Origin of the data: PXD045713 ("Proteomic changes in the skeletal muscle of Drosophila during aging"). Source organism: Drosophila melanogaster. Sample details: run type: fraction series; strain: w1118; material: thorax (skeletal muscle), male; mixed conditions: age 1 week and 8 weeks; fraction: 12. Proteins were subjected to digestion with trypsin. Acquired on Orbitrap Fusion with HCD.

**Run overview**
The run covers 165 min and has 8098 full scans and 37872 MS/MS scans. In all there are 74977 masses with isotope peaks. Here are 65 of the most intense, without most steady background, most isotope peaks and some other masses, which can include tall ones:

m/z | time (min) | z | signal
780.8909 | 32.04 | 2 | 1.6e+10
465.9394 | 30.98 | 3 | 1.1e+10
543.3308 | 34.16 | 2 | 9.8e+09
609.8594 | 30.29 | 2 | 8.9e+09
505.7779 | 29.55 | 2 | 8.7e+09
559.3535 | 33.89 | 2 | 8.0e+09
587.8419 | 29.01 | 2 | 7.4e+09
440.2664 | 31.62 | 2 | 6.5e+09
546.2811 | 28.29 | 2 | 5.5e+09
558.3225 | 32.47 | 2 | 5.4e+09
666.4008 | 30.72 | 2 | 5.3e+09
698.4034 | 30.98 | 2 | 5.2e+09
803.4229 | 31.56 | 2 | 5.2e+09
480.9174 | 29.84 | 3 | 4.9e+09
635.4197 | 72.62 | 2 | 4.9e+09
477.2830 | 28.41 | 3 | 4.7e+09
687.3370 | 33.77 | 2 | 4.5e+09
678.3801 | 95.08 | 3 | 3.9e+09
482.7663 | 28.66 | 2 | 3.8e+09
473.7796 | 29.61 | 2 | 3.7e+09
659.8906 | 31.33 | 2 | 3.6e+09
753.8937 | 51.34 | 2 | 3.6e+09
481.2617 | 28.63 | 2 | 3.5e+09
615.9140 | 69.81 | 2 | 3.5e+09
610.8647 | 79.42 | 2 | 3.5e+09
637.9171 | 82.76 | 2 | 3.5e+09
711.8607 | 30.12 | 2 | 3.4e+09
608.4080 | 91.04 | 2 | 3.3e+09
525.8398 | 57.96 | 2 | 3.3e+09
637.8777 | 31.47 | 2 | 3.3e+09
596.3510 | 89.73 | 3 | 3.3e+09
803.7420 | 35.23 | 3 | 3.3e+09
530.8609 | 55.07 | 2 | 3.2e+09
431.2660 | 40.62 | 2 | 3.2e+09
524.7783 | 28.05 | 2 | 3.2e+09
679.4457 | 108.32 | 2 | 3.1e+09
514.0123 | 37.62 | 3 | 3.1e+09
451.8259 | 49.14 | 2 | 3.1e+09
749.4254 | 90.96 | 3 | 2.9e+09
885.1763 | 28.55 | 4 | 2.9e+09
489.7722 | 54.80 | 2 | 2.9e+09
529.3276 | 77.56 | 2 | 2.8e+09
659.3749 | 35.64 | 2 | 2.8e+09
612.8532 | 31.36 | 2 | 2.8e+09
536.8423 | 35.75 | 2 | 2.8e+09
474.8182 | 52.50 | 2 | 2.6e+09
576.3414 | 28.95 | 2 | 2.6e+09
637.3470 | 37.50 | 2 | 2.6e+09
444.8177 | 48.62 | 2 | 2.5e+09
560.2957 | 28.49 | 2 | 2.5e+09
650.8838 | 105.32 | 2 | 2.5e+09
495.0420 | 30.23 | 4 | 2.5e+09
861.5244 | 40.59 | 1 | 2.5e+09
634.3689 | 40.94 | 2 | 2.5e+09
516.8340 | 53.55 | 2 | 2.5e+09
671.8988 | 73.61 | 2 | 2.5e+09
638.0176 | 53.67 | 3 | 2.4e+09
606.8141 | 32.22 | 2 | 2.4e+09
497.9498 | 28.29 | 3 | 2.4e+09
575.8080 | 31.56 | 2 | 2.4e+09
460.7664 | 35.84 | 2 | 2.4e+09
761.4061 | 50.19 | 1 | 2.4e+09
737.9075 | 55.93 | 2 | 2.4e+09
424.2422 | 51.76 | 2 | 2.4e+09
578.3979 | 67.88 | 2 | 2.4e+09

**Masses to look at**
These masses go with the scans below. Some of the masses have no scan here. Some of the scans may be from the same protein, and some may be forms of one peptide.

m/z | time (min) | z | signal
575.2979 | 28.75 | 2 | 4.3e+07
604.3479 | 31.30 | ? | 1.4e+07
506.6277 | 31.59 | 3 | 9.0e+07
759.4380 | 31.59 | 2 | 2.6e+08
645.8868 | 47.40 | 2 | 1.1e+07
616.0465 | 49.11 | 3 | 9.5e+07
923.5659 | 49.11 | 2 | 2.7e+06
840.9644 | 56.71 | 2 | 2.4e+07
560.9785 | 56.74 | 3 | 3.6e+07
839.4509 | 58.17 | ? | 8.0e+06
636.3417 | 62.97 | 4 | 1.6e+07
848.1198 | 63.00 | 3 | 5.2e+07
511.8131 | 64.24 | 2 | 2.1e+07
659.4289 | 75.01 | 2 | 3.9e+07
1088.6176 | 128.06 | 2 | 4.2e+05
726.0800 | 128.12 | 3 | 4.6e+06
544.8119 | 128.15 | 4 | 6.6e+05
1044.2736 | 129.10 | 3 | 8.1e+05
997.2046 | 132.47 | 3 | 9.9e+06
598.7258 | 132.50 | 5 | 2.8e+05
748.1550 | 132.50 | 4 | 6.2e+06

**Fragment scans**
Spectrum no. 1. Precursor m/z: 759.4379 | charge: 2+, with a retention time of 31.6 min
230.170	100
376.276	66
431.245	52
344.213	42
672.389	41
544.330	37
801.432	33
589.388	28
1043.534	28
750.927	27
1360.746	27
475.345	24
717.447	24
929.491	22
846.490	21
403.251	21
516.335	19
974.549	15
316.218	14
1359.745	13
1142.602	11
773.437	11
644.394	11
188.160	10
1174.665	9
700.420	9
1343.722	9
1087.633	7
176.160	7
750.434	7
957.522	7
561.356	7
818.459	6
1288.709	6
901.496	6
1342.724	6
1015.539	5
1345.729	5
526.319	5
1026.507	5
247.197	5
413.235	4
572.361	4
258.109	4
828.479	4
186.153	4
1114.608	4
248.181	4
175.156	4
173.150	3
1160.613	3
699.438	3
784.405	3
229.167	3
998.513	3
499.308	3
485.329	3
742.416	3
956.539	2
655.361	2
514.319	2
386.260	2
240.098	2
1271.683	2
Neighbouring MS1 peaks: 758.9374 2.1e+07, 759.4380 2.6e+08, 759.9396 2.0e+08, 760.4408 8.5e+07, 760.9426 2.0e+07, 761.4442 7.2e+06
Sequences that fit:
1) [TMT6plex]-NSLQEQNVK[TMT6plex] (0.99)
Fragment ions: {"230.170": "intact tag", "240.098": "internal QE-H2O", "258.109": "internal QE", "316.218": "a1+", "344.213": "b1+", "376.276": "y1+", "403.251": "a2+", "413.235": "b2-H2O+", "431.245": "b2+", "475.345": "y2+", "516.335": "a3+", "526.319": "b3-H2O+", "544.330": "b3+", "572.361": "y3-NH3+", "589.388": "y3+", "644.394": "a4+", "655.361": "b4-NH3+", "672.389": "b4+", "699.438": "y4-H2O+", "700.420": "y4-NH3+", "717.447": "y4+", "750.434": "precursor-H2O++", "750.927": "precursor-NH3++", "773.437": "a5+", "784.405": "b5-NH3+", "801.432": "b5+", "828.479": "y5-H2O+", "846.490": "y5+", "901.496": "a6+", "929.491": "b6+", "956.539": "y6-H2O+", "957.522": "y6-NH3+", "974.549": "y6+", "1015.539": "a7+", "1026.507": "b7-NH3+", "1043.534": "b7+", "1087.633": "y7+", "1114.608": "a8+", "1142.602": "b8+", "1174.665": "y8+"}

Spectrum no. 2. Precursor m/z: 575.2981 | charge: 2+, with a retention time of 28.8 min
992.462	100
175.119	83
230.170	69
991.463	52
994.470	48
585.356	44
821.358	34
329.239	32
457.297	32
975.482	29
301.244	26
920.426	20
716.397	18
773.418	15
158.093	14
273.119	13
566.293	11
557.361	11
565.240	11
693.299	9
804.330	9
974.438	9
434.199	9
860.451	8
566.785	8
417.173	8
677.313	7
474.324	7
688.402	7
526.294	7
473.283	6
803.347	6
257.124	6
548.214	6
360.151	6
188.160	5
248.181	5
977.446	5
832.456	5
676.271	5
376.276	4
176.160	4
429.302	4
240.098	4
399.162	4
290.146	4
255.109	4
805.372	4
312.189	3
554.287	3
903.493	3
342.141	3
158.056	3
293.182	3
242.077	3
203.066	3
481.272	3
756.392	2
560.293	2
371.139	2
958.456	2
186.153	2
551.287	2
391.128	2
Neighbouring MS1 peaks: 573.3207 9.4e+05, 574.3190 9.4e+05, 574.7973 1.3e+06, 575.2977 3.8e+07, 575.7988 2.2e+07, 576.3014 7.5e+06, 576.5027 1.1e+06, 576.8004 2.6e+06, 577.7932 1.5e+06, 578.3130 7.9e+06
Sequences that fit:
1) [TMT6plex]-VQQMGSDR (0.99)
Fragment ions: {"158.093": "y1-NH3+", "175.119": "y1+", "203.066": "internal SD", "230.170": "intact tag", "257.124": "internal QQ", "273.119": "y2-NH3+", "290.146": "y2+", "301.244": "a1+", "329.239": "b1+", "360.151": "y3-NH3+", "391.128": "internal MGSD", "417.173": "y4-NH3+", "429.302": "a2+", "434.199": "y4+", "457.297": "b2+", "548.214": "y5-NH3+", "557.361": "a3+", "565.240": "y5+", "566.293": "precursor-H2O++", "566.785": "precursor-NH3++", "585.356": "b3+", "676.271": "y6-NH3+", "688.402": "a4+", "693.299": "y6+", "716.397": "b4+", "756.392": "b5-NH3+", "773.418": "b5+", "803.347": "y7-H2O+", "804.330": "y7-NH3+", "821.358": "y7+", "832.456": "a6+", "860.451": "b6+", "958.456": "b7-NH3+", "975.482": "b7+"}

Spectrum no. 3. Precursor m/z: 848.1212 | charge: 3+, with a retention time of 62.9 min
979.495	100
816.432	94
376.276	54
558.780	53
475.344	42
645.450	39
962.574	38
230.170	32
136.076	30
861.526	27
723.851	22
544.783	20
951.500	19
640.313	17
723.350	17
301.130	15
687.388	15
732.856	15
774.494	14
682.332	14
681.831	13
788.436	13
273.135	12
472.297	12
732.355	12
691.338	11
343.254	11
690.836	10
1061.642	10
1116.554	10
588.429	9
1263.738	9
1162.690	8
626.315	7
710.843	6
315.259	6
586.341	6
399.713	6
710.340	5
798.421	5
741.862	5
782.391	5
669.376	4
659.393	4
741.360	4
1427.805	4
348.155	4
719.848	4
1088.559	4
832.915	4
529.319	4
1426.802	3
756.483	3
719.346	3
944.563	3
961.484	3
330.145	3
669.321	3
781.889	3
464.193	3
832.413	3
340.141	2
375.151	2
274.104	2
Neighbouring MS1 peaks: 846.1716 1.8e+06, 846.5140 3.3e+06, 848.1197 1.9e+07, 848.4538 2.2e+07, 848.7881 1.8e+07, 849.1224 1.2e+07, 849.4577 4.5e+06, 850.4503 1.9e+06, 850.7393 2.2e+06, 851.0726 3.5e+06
Sequences that fit:
1) [TMT6plex]-IEGGTEYHYTTVTSEGIVK[TMT6plex] (0.99)
Fragment ions: {"136.076": "imm Y", "230.170": "intact tag", "273.135": "internal YH-CO", "274.104": "internal SEG", "301.130": "internal YH", "315.259": "a1+", "343.254": "b1+", "375.151": "internal TSEG", "376.276": "y1+", "464.193": "internal YHY", "472.297": "b2+", "475.344": "y2+", "529.319": "b3+", "558.780": "b8++", "586.341": "b4+", "588.429": "y3+", "640.313": "b9++", "645.450": "y4+", "659.393": "a5+", "669.376": "b5-H2O+", "681.831": "b10-H2O++", "682.332": "b10-H2O++ 13C", "687.388": "b5+", "690.836": "b10++", "691.338": "b10++ 13C", "732.355": "b11-H2O++", "732.856": "b11-H2O++ 13C", "741.360": "b11++", "741.862": "b11++ 13C", "756.483": "y5-H2O+", "774.494": "y5+", "781.889": "b12-H2O++", "782.391": "b12-H2O++ 13C", "788.436": "a6+", "798.421": "b6-H2O+", "816.432": "b6+", "832.413": "b13-H2O++", "832.915": "b13-H2O++ 13C", "861.526": "y6+", "944.563": "y7-H2O+", "951.500": "a7+", "961.484": "b7-H2O+", "962.574": "y7+", "979.495": "b7+", "1061.642": "y8+", "1088.559": "a8+", "1116.554": "b8+", "1162.690": "y9+", "1263.738": "y10+", "1426.802": "y11+", "1427.805": "y11+ 13C"}

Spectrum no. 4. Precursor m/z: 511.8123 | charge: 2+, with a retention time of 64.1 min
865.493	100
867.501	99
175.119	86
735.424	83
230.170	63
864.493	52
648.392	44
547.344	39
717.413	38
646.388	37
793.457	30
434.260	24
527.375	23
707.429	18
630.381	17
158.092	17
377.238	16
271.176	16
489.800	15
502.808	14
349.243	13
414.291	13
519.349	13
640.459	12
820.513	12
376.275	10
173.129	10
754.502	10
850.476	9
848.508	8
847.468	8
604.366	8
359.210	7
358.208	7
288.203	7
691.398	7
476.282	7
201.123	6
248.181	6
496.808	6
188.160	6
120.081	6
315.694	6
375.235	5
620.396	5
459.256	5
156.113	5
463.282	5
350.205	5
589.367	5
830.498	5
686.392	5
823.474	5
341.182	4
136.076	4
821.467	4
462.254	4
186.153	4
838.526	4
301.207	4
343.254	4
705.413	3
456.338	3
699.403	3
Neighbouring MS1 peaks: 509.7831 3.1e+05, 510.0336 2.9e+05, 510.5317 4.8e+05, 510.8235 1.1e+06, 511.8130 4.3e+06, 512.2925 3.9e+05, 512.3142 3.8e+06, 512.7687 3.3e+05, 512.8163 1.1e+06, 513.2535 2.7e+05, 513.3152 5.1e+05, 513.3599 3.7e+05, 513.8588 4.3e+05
Sequences that fit:
1) [TMT6plex]-FGLTSIR (0.99)
Fragment ions: {"120.081": "imm F", "158.092": "y1-NH3+", "173.129": "internal SI-CO", "175.119": "y1+", "201.123": "internal SI", "230.170": "intact tag", "271.176": "y2-NH3+", "288.203": "y2+", "349.243": "a1+", "358.208": "y3-NH3+", "375.235": "y3+", "377.238": "b1+", "434.260": "b2+", "459.256": "y4-NH3+", "476.282": "y4+", "502.808": "precursor-H2O++", "519.349": "a3+", "547.344": "b3+", "589.367": "y5+", "620.396": "a4+", "630.381": "b4-H2O+", "646.388": "y6+", "648.392": "b4+", "707.429": "a5+", "717.413": "b5-H2O+", "735.424": "b5+", "820.513": "a6+", "830.498": "b6-H2O+", "848.508": "b6+"}

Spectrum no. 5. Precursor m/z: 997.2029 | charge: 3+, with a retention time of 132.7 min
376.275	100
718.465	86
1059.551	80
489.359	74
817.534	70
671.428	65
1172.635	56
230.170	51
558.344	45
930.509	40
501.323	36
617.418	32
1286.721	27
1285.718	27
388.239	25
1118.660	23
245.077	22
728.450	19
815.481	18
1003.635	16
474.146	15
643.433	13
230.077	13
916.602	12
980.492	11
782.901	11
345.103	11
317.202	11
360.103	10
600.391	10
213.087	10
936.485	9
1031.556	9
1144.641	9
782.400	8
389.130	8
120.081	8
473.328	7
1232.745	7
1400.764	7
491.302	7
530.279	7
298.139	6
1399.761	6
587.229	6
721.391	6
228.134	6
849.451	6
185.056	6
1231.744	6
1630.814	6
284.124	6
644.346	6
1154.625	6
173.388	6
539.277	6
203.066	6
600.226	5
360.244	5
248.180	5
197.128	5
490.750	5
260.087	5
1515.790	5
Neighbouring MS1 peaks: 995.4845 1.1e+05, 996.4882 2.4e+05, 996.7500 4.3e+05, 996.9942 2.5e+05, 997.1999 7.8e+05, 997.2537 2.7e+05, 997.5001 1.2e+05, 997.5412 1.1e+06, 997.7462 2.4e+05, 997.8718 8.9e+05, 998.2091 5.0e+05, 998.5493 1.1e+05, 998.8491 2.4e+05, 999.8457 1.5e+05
Sequences that fit:
1) [TMT6plex]-SALGIGSDELLNDDEIDSVVTQLK[TMT6plex] (0.99)
Fragment ions: {"185.056": "internal SD-H2O", "203.066": "internal SD", "228.134": "internal LN", "230.077": "internal ND", "230.170": "intact tag", "245.077": "internal DE", "260.087": "internal GSD", "317.202": "b1+", "345.103": "internal NDD", "360.103": "internal DDE", "360.244": "a2+", "376.275": "y1+", "388.239": "b2+", "389.130": "internal GSDE", "473.328": "a3+", "474.146": "internal NDDE", "489.359": "y2+", "501.323": "b3+", "558.344": "b4+", "600.391": "y3-NH3+", "617.418": "y3+", "643.433": "a5+", "671.428": "b5+", "718.465": "y4+", "728.450": "b6+", "815.481": "b7+", "817.534": "y5+", "916.602": "y6+", "930.509": "b8+", "1003.635": "y7+", "1031.556": "a9+", "1059.551": "b9+", "1118.660": "y8+", "1144.641": "a10+", "1154.625": "b10-H2O+", "1172.635": "b10+", "1231.744": "y9+", "1232.745": "y9+ 13C", "1285.718": "b11+", "1286.721": "b11+ 13C", "1399.761": "b12+", "1400.764": "b12+ 13C"}

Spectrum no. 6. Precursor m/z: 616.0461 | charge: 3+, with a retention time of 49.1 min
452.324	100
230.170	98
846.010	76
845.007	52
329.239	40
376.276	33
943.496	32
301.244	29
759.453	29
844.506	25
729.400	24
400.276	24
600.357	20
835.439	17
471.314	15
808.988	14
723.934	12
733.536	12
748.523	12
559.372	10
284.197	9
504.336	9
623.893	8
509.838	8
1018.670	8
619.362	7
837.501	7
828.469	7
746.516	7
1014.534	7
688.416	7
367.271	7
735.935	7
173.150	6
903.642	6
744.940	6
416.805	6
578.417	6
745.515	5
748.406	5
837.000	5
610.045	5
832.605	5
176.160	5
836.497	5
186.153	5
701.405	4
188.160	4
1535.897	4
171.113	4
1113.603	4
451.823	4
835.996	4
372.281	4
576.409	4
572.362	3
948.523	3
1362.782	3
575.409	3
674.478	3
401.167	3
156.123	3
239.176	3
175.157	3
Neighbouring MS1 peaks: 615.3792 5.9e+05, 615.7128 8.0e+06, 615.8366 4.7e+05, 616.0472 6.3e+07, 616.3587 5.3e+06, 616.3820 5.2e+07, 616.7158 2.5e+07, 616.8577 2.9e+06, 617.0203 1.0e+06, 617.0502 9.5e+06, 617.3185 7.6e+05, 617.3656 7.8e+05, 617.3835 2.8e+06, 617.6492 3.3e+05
Sequences that fit:
1) [TMT6plex]-VAAEEVDAVK[TMT6plex]K[TMT6plex] (0.99)
Fragment ions: {"171.113": "internal AV", "230.170": "intact tag", "301.244": "a1+", "329.239": "b1+", "367.271": "y2++", "372.281": "a2+", "376.276": "y1+", "400.276": "b2+", "401.167": "internal AAEE", "416.805": "y3++", "452.324": "y4++", "471.314": "b3+", "509.838": "y5++", "559.372": "y6++", "572.362": "a4+", "600.357": "b4+", "610.045": "precursor-H2O+++", "623.893": "y7++", "688.416": "y8++", "701.405": "a5+", "723.934": "y9++", "729.400": "b5+", "733.536": "y2+", "735.935": "b10++", "759.453": "y10++", "828.469": "b6+", "832.605": "y3+", "903.642": "y4+", "943.496": "b7+", "1014.534": "b8+", "1018.670": "y5+", "1113.603": "b9+"}

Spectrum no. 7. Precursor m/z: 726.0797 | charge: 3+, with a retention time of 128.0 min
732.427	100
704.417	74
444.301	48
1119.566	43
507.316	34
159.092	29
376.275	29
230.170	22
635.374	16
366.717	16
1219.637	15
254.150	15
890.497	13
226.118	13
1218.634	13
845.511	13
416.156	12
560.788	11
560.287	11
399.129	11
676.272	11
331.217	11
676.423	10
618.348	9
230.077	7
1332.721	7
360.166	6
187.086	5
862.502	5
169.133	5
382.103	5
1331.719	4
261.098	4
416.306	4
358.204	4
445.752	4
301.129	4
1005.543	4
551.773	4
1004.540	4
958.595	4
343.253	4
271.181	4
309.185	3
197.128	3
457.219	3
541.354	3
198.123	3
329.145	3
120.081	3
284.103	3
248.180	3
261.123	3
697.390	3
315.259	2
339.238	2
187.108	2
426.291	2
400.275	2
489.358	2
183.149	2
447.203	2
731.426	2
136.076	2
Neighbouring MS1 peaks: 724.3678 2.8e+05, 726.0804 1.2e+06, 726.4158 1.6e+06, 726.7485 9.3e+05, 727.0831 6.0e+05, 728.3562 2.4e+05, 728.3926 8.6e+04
Sequences that fit:
1) [TMT6plex]-TLPYWNDVIIPQMK[TMT6plex] (0.99)
Fragment ions: {"136.076": "imm Y", "159.092": "imm W", "198.123": "internal PQ-CO", "226.118": "internal PQ", "230.077": "internal ND", "230.170": "intact tag", "261.123": "internal PY", "301.129": "internal WN", "329.145": "internal NDV", "331.217": "b1+", "358.204": "y4-NH3++", "366.717": "y4++", "376.275": "y1+", "416.156": "internal WND", "416.306": "a2+", "426.291": "b2-H2O+", "444.301": "b2+", "447.203": "internal PYW", "507.316": "y2+", "541.354": "b3+", "560.287": "internal LPYW", "618.348": "y3-NH3+", "635.374": "y3+", "676.272": "internal PYWND", "676.423": "a4+", "704.417": "b4+", "732.427": "y4+", "845.511": "y5+", "862.502": "a5+", "890.497": "b5+", "958.595": "y6+", "1004.540": "b6+", "1005.543": "b6+ 13C", "1119.566": "b7+", "1218.634": "b8+", "1219.637": "b8+ 13C", "1331.719": "b9+", "1332.721": "b9+ 13C"}

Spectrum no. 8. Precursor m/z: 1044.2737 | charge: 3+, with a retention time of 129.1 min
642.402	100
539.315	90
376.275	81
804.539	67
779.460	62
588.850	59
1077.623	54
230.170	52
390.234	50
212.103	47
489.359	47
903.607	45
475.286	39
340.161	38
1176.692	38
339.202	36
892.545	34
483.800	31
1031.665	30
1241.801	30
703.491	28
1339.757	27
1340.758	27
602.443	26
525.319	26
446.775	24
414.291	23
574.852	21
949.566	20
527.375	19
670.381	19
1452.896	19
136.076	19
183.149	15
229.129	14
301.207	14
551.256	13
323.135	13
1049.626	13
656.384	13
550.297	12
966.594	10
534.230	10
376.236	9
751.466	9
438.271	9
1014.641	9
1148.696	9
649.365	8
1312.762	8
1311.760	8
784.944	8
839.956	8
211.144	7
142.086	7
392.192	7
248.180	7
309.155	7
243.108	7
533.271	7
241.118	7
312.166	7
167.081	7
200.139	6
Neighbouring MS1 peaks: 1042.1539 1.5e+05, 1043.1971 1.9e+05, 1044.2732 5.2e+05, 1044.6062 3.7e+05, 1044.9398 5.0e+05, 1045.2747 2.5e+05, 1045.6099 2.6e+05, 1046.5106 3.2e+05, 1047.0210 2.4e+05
Sequences that fit:
1) [TMT6plex]-AIIDHLGQVYPNQPNPLQVTTLLK[TMT6plex] (0.99)
Fragment ions: {"136.076": "imm Y", "183.149": "internal PL-CO", "211.144": "internal PL", "212.103": "internal PN", "230.170": "intact tag", "243.108": "internal NQ", "301.207": "b1+", "309.155": "internal PNP", "339.202": "internal PLQ", "340.161": "internal PNQ", "376.275": "y1+", "390.234": "b5++", "414.291": "b2+", "438.271": "internal PLQV", "446.775": "b6++", "475.286": "b7++", "489.359": "y2+", "527.375": "b3+", "539.315": "b8++", "550.297": "internal PNPLQ", "551.256": "internal PNQPN", "588.850": "b9++", "602.443": "y3+", "642.402": "b4+", "649.365": "internal PNPLQV", "670.381": "b10++", "703.491": "y4+", "751.466": "a5+", "779.460": "b5+", "804.539": "y5+", "839.956": "b13++", "892.545": "b6+", "903.607": "y6+", "949.566": "b7+", "1014.641": "y7-NH3+", "1031.665": "y7+", "1049.626": "a8+", "1077.623": "b8+", "1148.696": "a9+", "1176.692": "b9+", "1241.801": "y9+", "1311.760": "a10+", "1312.762": "a10+ 13C", "1339.757": "b10+", "1340.758": "b10+ 13C", "1452.896": "y11+"}

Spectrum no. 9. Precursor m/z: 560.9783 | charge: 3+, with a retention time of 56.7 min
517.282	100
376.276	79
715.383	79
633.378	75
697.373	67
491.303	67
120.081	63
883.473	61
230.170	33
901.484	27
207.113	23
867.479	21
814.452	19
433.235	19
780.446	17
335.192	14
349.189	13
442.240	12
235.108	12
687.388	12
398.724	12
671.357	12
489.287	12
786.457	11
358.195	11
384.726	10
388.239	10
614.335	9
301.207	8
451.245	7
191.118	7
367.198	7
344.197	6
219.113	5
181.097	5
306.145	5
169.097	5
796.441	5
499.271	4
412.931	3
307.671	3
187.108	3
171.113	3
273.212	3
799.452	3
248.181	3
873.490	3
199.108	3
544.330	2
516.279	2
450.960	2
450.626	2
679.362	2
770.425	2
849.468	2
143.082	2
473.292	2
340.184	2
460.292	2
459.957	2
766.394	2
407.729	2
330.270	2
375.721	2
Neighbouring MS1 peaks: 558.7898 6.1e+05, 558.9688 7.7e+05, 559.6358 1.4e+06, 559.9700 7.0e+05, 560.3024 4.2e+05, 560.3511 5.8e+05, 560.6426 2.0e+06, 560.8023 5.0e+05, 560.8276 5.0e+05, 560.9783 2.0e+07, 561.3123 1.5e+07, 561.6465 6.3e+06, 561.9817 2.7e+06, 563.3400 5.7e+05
Sequences that fit:
1) [TMT6plex]-ASEPTVSFAADK[TMT6plex] (0.99)
Fragment ions: {"120.081": "imm F", "143.082": "internal AA", "169.097": "internal VS-H2O", "171.113": "internal PT-CO", "181.097": "internal PT-H2O", "187.108": "internal VS", "191.118": "internal FA-CO", "199.108": "internal PT", "207.113": "internal SF-CO", "219.113": "internal FA", "230.170": "intact tag", "235.108": "internal SF", "273.212": "a1+", "301.207": "b1+", "306.145": "internal SFA", "376.276": "y1+", "388.239": "b2+", "473.292": "y2-H2O+", "489.287": "a3+", "491.303": "y2+", "499.271": "b3-H2O+", "517.282": "b3+", "544.330": "y3-H2O+", "614.335": "b4+", "633.378": "y4+", "687.388": "a5+", "697.373": "b5-H2O+", "715.383": "b5+", "780.446": "y5+", "786.457": "a6+", "796.441": "b6-H2O+", "814.452": "b6+", "849.468": "y6-H2O+", "867.479": "y6+", "873.490": "a7+", "883.473": "b7-H2O+", "901.484": "b7+"}

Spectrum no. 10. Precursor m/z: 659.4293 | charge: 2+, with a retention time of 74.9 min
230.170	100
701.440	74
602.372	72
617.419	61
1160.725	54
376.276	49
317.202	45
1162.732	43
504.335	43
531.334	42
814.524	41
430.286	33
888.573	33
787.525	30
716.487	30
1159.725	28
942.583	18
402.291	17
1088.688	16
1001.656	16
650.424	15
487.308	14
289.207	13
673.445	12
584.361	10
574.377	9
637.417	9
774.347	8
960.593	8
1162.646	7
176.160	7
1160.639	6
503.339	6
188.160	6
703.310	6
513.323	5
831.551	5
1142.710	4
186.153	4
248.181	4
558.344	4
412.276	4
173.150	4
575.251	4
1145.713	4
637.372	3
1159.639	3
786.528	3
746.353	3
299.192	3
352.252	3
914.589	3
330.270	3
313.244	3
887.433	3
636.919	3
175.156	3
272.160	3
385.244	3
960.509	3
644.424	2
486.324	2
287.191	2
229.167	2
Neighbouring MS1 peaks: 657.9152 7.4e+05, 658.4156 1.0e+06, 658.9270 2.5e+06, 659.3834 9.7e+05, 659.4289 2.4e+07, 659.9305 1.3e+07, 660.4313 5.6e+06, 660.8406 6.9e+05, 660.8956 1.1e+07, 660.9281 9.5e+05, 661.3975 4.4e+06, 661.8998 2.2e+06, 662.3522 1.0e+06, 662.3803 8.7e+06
Sequences that fit:
1) [TMT6plex]-SLTAVLQK[TMT6plex] (0.99)
Fragment ions: {"230.170": "intact tag", "272.160": "internal TAV", "289.207": "a1+", "317.202": "b1+", "376.276": "y1+", "385.244": "internal LTAV", "402.291": "a2+", "412.276": "b2-H2O+", "430.286": "b2+", "486.324": "y2-H2O+", "487.308": "y2-NH3+", "503.339": "a3+", "504.335": "y2+", "513.323": "b3-H2O+", "531.334": "b3+", "574.377": "a4+", "584.361": "b4-H2O+", "602.372": "b4+", "617.419": "y3+", "650.424": "precursor-H2O++", "673.445": "a5+", "701.440": "b5+", "716.487": "y4+", "786.528": "a6+", "787.525": "y5+", "814.524": "b6+", "888.573": "y6+", "914.589": "a7+", "942.583": "b7+", "1001.656": "y7+"}

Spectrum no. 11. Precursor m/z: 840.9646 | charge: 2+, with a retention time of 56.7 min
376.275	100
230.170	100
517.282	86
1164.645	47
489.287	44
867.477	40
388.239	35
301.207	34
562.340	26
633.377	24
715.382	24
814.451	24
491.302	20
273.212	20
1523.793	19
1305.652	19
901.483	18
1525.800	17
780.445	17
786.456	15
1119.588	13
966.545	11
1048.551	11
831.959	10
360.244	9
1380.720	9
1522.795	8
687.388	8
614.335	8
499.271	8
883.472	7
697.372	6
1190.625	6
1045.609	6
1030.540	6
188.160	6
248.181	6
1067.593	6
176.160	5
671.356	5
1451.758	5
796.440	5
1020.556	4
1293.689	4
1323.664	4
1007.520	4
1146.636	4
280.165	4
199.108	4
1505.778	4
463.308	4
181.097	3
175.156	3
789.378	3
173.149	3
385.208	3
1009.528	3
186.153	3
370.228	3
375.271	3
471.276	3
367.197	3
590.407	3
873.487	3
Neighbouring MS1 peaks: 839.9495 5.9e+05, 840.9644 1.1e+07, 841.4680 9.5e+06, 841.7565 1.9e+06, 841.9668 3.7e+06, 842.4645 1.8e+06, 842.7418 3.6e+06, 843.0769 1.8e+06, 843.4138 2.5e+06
The same neutral mass as scan 9, in a different charge state and at about the same time. The peaks in common include scan 9's b5+, b6+, b7+, y1+, y2+, y4+, y5+ and y6+.
Sequences that fit:
1) [TMT6plex]-ASEPTVSFAADK[TMT6plex] (0.99)
Fragment ions: {"181.097": "internal PT-H2O", "199.108": "internal PT", "230.170": "intact tag", "273.212": "a1+", "301.207": "b1+", "360.244": "a2+", "370.228": "b2-H2O+", "376.275": "y1+", "385.208": "internal PTVS", "388.239": "b2+", "489.287": "a3+", "491.302": "y2+", "499.271": "b3-H2O+", "517.282": "b3+", "562.340": "y3+", "614.335": "b4+", "633.377": "y4+", "687.388": "a5+", "697.372": "b5-H2O+", "715.382": "b5+", "780.445": "y5+", "786.456": "a6+", "796.440": "b6-H2O+", "814.451": "b6+", "831.959": "precursor-H2O++", "867.477": "y6+", "873.487": "a7+", "883.472": "b7-H2O+", "901.483": "b7+", "966.545": "y7+", "1020.556": "a8+", "1030.540": "b8-H2O+", "1048.551": "b8+", "1067.593": "y8+", "1119.588": "b9+", "1146.636": "y9-H2O+", "1164.645": "y9+", "1190.625": "b10+", "1293.689": "y10+", "1305.652": "b11+", "1380.720": "y11+"}

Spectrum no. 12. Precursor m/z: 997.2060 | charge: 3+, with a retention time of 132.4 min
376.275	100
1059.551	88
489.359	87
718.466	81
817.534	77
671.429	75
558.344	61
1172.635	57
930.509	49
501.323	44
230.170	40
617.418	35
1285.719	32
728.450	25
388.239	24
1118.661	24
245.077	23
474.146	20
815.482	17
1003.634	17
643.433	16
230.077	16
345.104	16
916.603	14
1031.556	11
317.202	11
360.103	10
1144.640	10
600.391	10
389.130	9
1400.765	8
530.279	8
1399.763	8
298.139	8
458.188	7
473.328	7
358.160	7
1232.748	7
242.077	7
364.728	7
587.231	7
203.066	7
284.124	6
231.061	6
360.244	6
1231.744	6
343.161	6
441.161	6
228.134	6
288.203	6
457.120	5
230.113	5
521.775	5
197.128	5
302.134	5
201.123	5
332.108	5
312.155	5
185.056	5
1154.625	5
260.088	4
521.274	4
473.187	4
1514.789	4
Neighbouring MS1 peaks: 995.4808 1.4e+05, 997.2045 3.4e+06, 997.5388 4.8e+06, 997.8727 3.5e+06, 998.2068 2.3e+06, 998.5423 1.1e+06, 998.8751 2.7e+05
Same precursor as scan 5 and at about the same time. The peaks in common include scan 5's y2+, y3+, y4+, y5+, y6+, y7+, y8+ and y9+.
Sequences that fit:
1) [TMT6plex]-SALGIGSDELLNDDEIDSVVTQLK[TMT6plex] (0.99)
Fragment ions: {"185.056": "internal SD-H2O", "201.123": "internal VT", "203.066": "internal SD", "228.134": "internal LN", "230.077": "internal ND", "230.113": "internal TQ", "230.170": "intact tag", "231.061": "internal DD", "242.077": "internal GSD-H2O", "245.077": "internal DE", "260.088": "internal GSD", "284.124": "internal DSV-H2O", "302.134": "internal DSV", "317.202": "b1+", "332.108": "internal SDE", "343.161": "internal LND", "345.104": "internal NDD", "358.160": "internal DEL", "360.103": "internal DDE", "360.244": "a2+", "376.275": "y1+", "388.239": "b2+", "389.130": "internal GSDE", "458.188": "internal LNDD", "473.187": "internal DDEI", "473.328": "a3+", "474.146": "internal NDDE", "489.359": "y2+", "501.323": "b3+", "558.344": "b4+", "600.391": "y3-NH3+", "617.418": "y3+", "643.433": "a5+", "671.429": "b5+", "718.466": "y4+", "728.450": "b6+", "815.482": "b7+", "817.534": "y5+", "916.603": "y6+", "930.509": "b8+", "1003.634": "y7+", "1031.556": "a9+", "1059.551": "b9+", "1118.661": "y8+", "1144.640": "a10+", "1154.625": "b10-H2O+", "1172.635": "b10+", "1231.744": "y9+", "1232.748": "y9+ 13C", "1285.719": "b11+", "1399.763": "b12+", "1400.765": "b12+ 13C", "1514.789": "b13+"}

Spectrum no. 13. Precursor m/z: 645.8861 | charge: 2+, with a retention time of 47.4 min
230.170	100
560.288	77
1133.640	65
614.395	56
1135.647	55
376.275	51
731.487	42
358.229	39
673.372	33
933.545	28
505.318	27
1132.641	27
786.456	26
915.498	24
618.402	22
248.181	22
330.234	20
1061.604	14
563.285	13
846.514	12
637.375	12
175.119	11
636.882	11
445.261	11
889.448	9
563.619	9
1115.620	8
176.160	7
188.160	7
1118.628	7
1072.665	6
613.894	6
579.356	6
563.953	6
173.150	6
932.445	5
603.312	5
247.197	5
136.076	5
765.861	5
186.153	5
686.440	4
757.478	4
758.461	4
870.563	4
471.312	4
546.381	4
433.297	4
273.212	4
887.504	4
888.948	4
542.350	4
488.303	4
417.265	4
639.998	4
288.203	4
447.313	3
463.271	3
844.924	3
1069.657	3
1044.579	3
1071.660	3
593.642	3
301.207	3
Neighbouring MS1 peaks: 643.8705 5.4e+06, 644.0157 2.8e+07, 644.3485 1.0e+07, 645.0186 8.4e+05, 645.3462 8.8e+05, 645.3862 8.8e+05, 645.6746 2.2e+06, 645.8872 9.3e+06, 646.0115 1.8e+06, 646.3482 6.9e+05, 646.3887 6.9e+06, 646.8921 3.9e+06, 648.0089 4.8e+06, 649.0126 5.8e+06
Sequences that fit:
1) [TMT6plex]-QSDLLEK[TMT6plex] (0.99)
Fragment ions: {"230.170": "intact tag", "330.234": "a1+", "358.229": "b1+", "376.275": "y1+", "417.265": "a2+", "445.261": "b2+", "505.318": "y2+", "560.288": "b3+", "618.402": "y3+", "636.882": "precursor-H2O++", "637.375": "precursor-NH3++", "673.372": "b4+", "731.487": "y4+", "758.461": "a5+", "786.456": "b5+", "846.514": "y5+", "887.504": "a6+", "915.498": "b6+", "933.545": "y6+"}

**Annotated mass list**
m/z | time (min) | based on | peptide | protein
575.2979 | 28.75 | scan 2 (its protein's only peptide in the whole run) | [TMT6plex]-VQQMGSDR | Clbn (rests on one peptide)
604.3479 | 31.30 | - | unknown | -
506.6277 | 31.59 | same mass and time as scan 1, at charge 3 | [TMT6plex]-NSLQEQNVK[TMT6plex] | Uncharacterized protein, isoform B (A0A0B4LH29)
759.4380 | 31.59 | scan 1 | [TMT6plex]-NSLQEQNVK[TMT6plex] | Uncharacterized protein, isoform B (A0A0B4LH29)
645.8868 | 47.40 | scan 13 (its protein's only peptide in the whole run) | [TMT6plex]-QSDLLEK[TMT6plex] | Trabd (rests on one peptide)
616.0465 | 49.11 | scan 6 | [TMT6plex]-VAAEEVDAVK[TMT6plex]K[TMT6plex] | Df31
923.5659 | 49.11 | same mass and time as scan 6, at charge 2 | [TMT6plex]-VAAEEVDAVK[TMT6plex]K[TMT6plex] | Df31
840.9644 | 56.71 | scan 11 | [TMT6plex]-ASEPTVSFAADK[TMT6plex] | Df31
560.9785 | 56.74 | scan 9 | [TMT6plex]-ASEPTVSFAADK[TMT6plex] | Df31
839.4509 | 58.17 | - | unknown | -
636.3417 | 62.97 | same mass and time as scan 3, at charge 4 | [TMT6plex]-IEGGTEYHYTTVTSEGIVK[TMT6plex] | Uncharacterized protein, isoform B (A0A0B4LH29)
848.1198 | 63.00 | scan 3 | [TMT6plex]-IEGGTEYHYTTVTSEGIVK[TMT6plex] | Uncharacterized protein, isoform B (A0A0B4LH29)
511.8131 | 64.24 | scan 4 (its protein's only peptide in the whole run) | [TMT6plex]-FGLTSIR | Mocs2A (rests on one peptide)
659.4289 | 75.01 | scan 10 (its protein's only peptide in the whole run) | [TMT6plex]-SLTAVLQK[TMT6plex] | Sac1 (rests on one peptide)
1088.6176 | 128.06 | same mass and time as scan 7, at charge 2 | [TMT6plex]-TLPYWNDVIIPQMK[TMT6plex] | Pgam1
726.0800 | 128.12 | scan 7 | [TMT6plex]-TLPYWNDVIIPQMK[TMT6plex] | Pgam1
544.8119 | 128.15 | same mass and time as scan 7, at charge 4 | [TMT6plex]-TLPYWNDVIIPQMK[TMT6plex] | Pgam1
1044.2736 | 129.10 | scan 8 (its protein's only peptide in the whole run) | [TMT6plex]-AIIDHLGQVYPNQPNPLQVTTLLK[TMT6plex] | Su(fu) (rests on one peptide)
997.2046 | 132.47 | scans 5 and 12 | [TMT6plex]-SALGIGSDELLNDDEIDSVVTQLK[TMT6plex] | Gel
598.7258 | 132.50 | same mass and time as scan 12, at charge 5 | [TMT6plex]-SALGIGSDELLNDDEIDSVVTQLK[TMT6plex] | Gel
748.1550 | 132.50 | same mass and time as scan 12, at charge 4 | [TMT6plex]-SALGIGSDELLNDDEIDSVVTQLK[TMT6plex] | Gel

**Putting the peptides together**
- Scans 1 and 3: 2 peptides of Uncharacterized protein, isoform B (CG9480, A0A0B4LH29). These scans cover residues 209-217 and 345-363 of its 440 residues.
- Scans 6, 9 and 11: 2 peptides of Anon1A4 (Df31, O16043). These scans cover residues 17-27 and 76-87 of its 183 residues.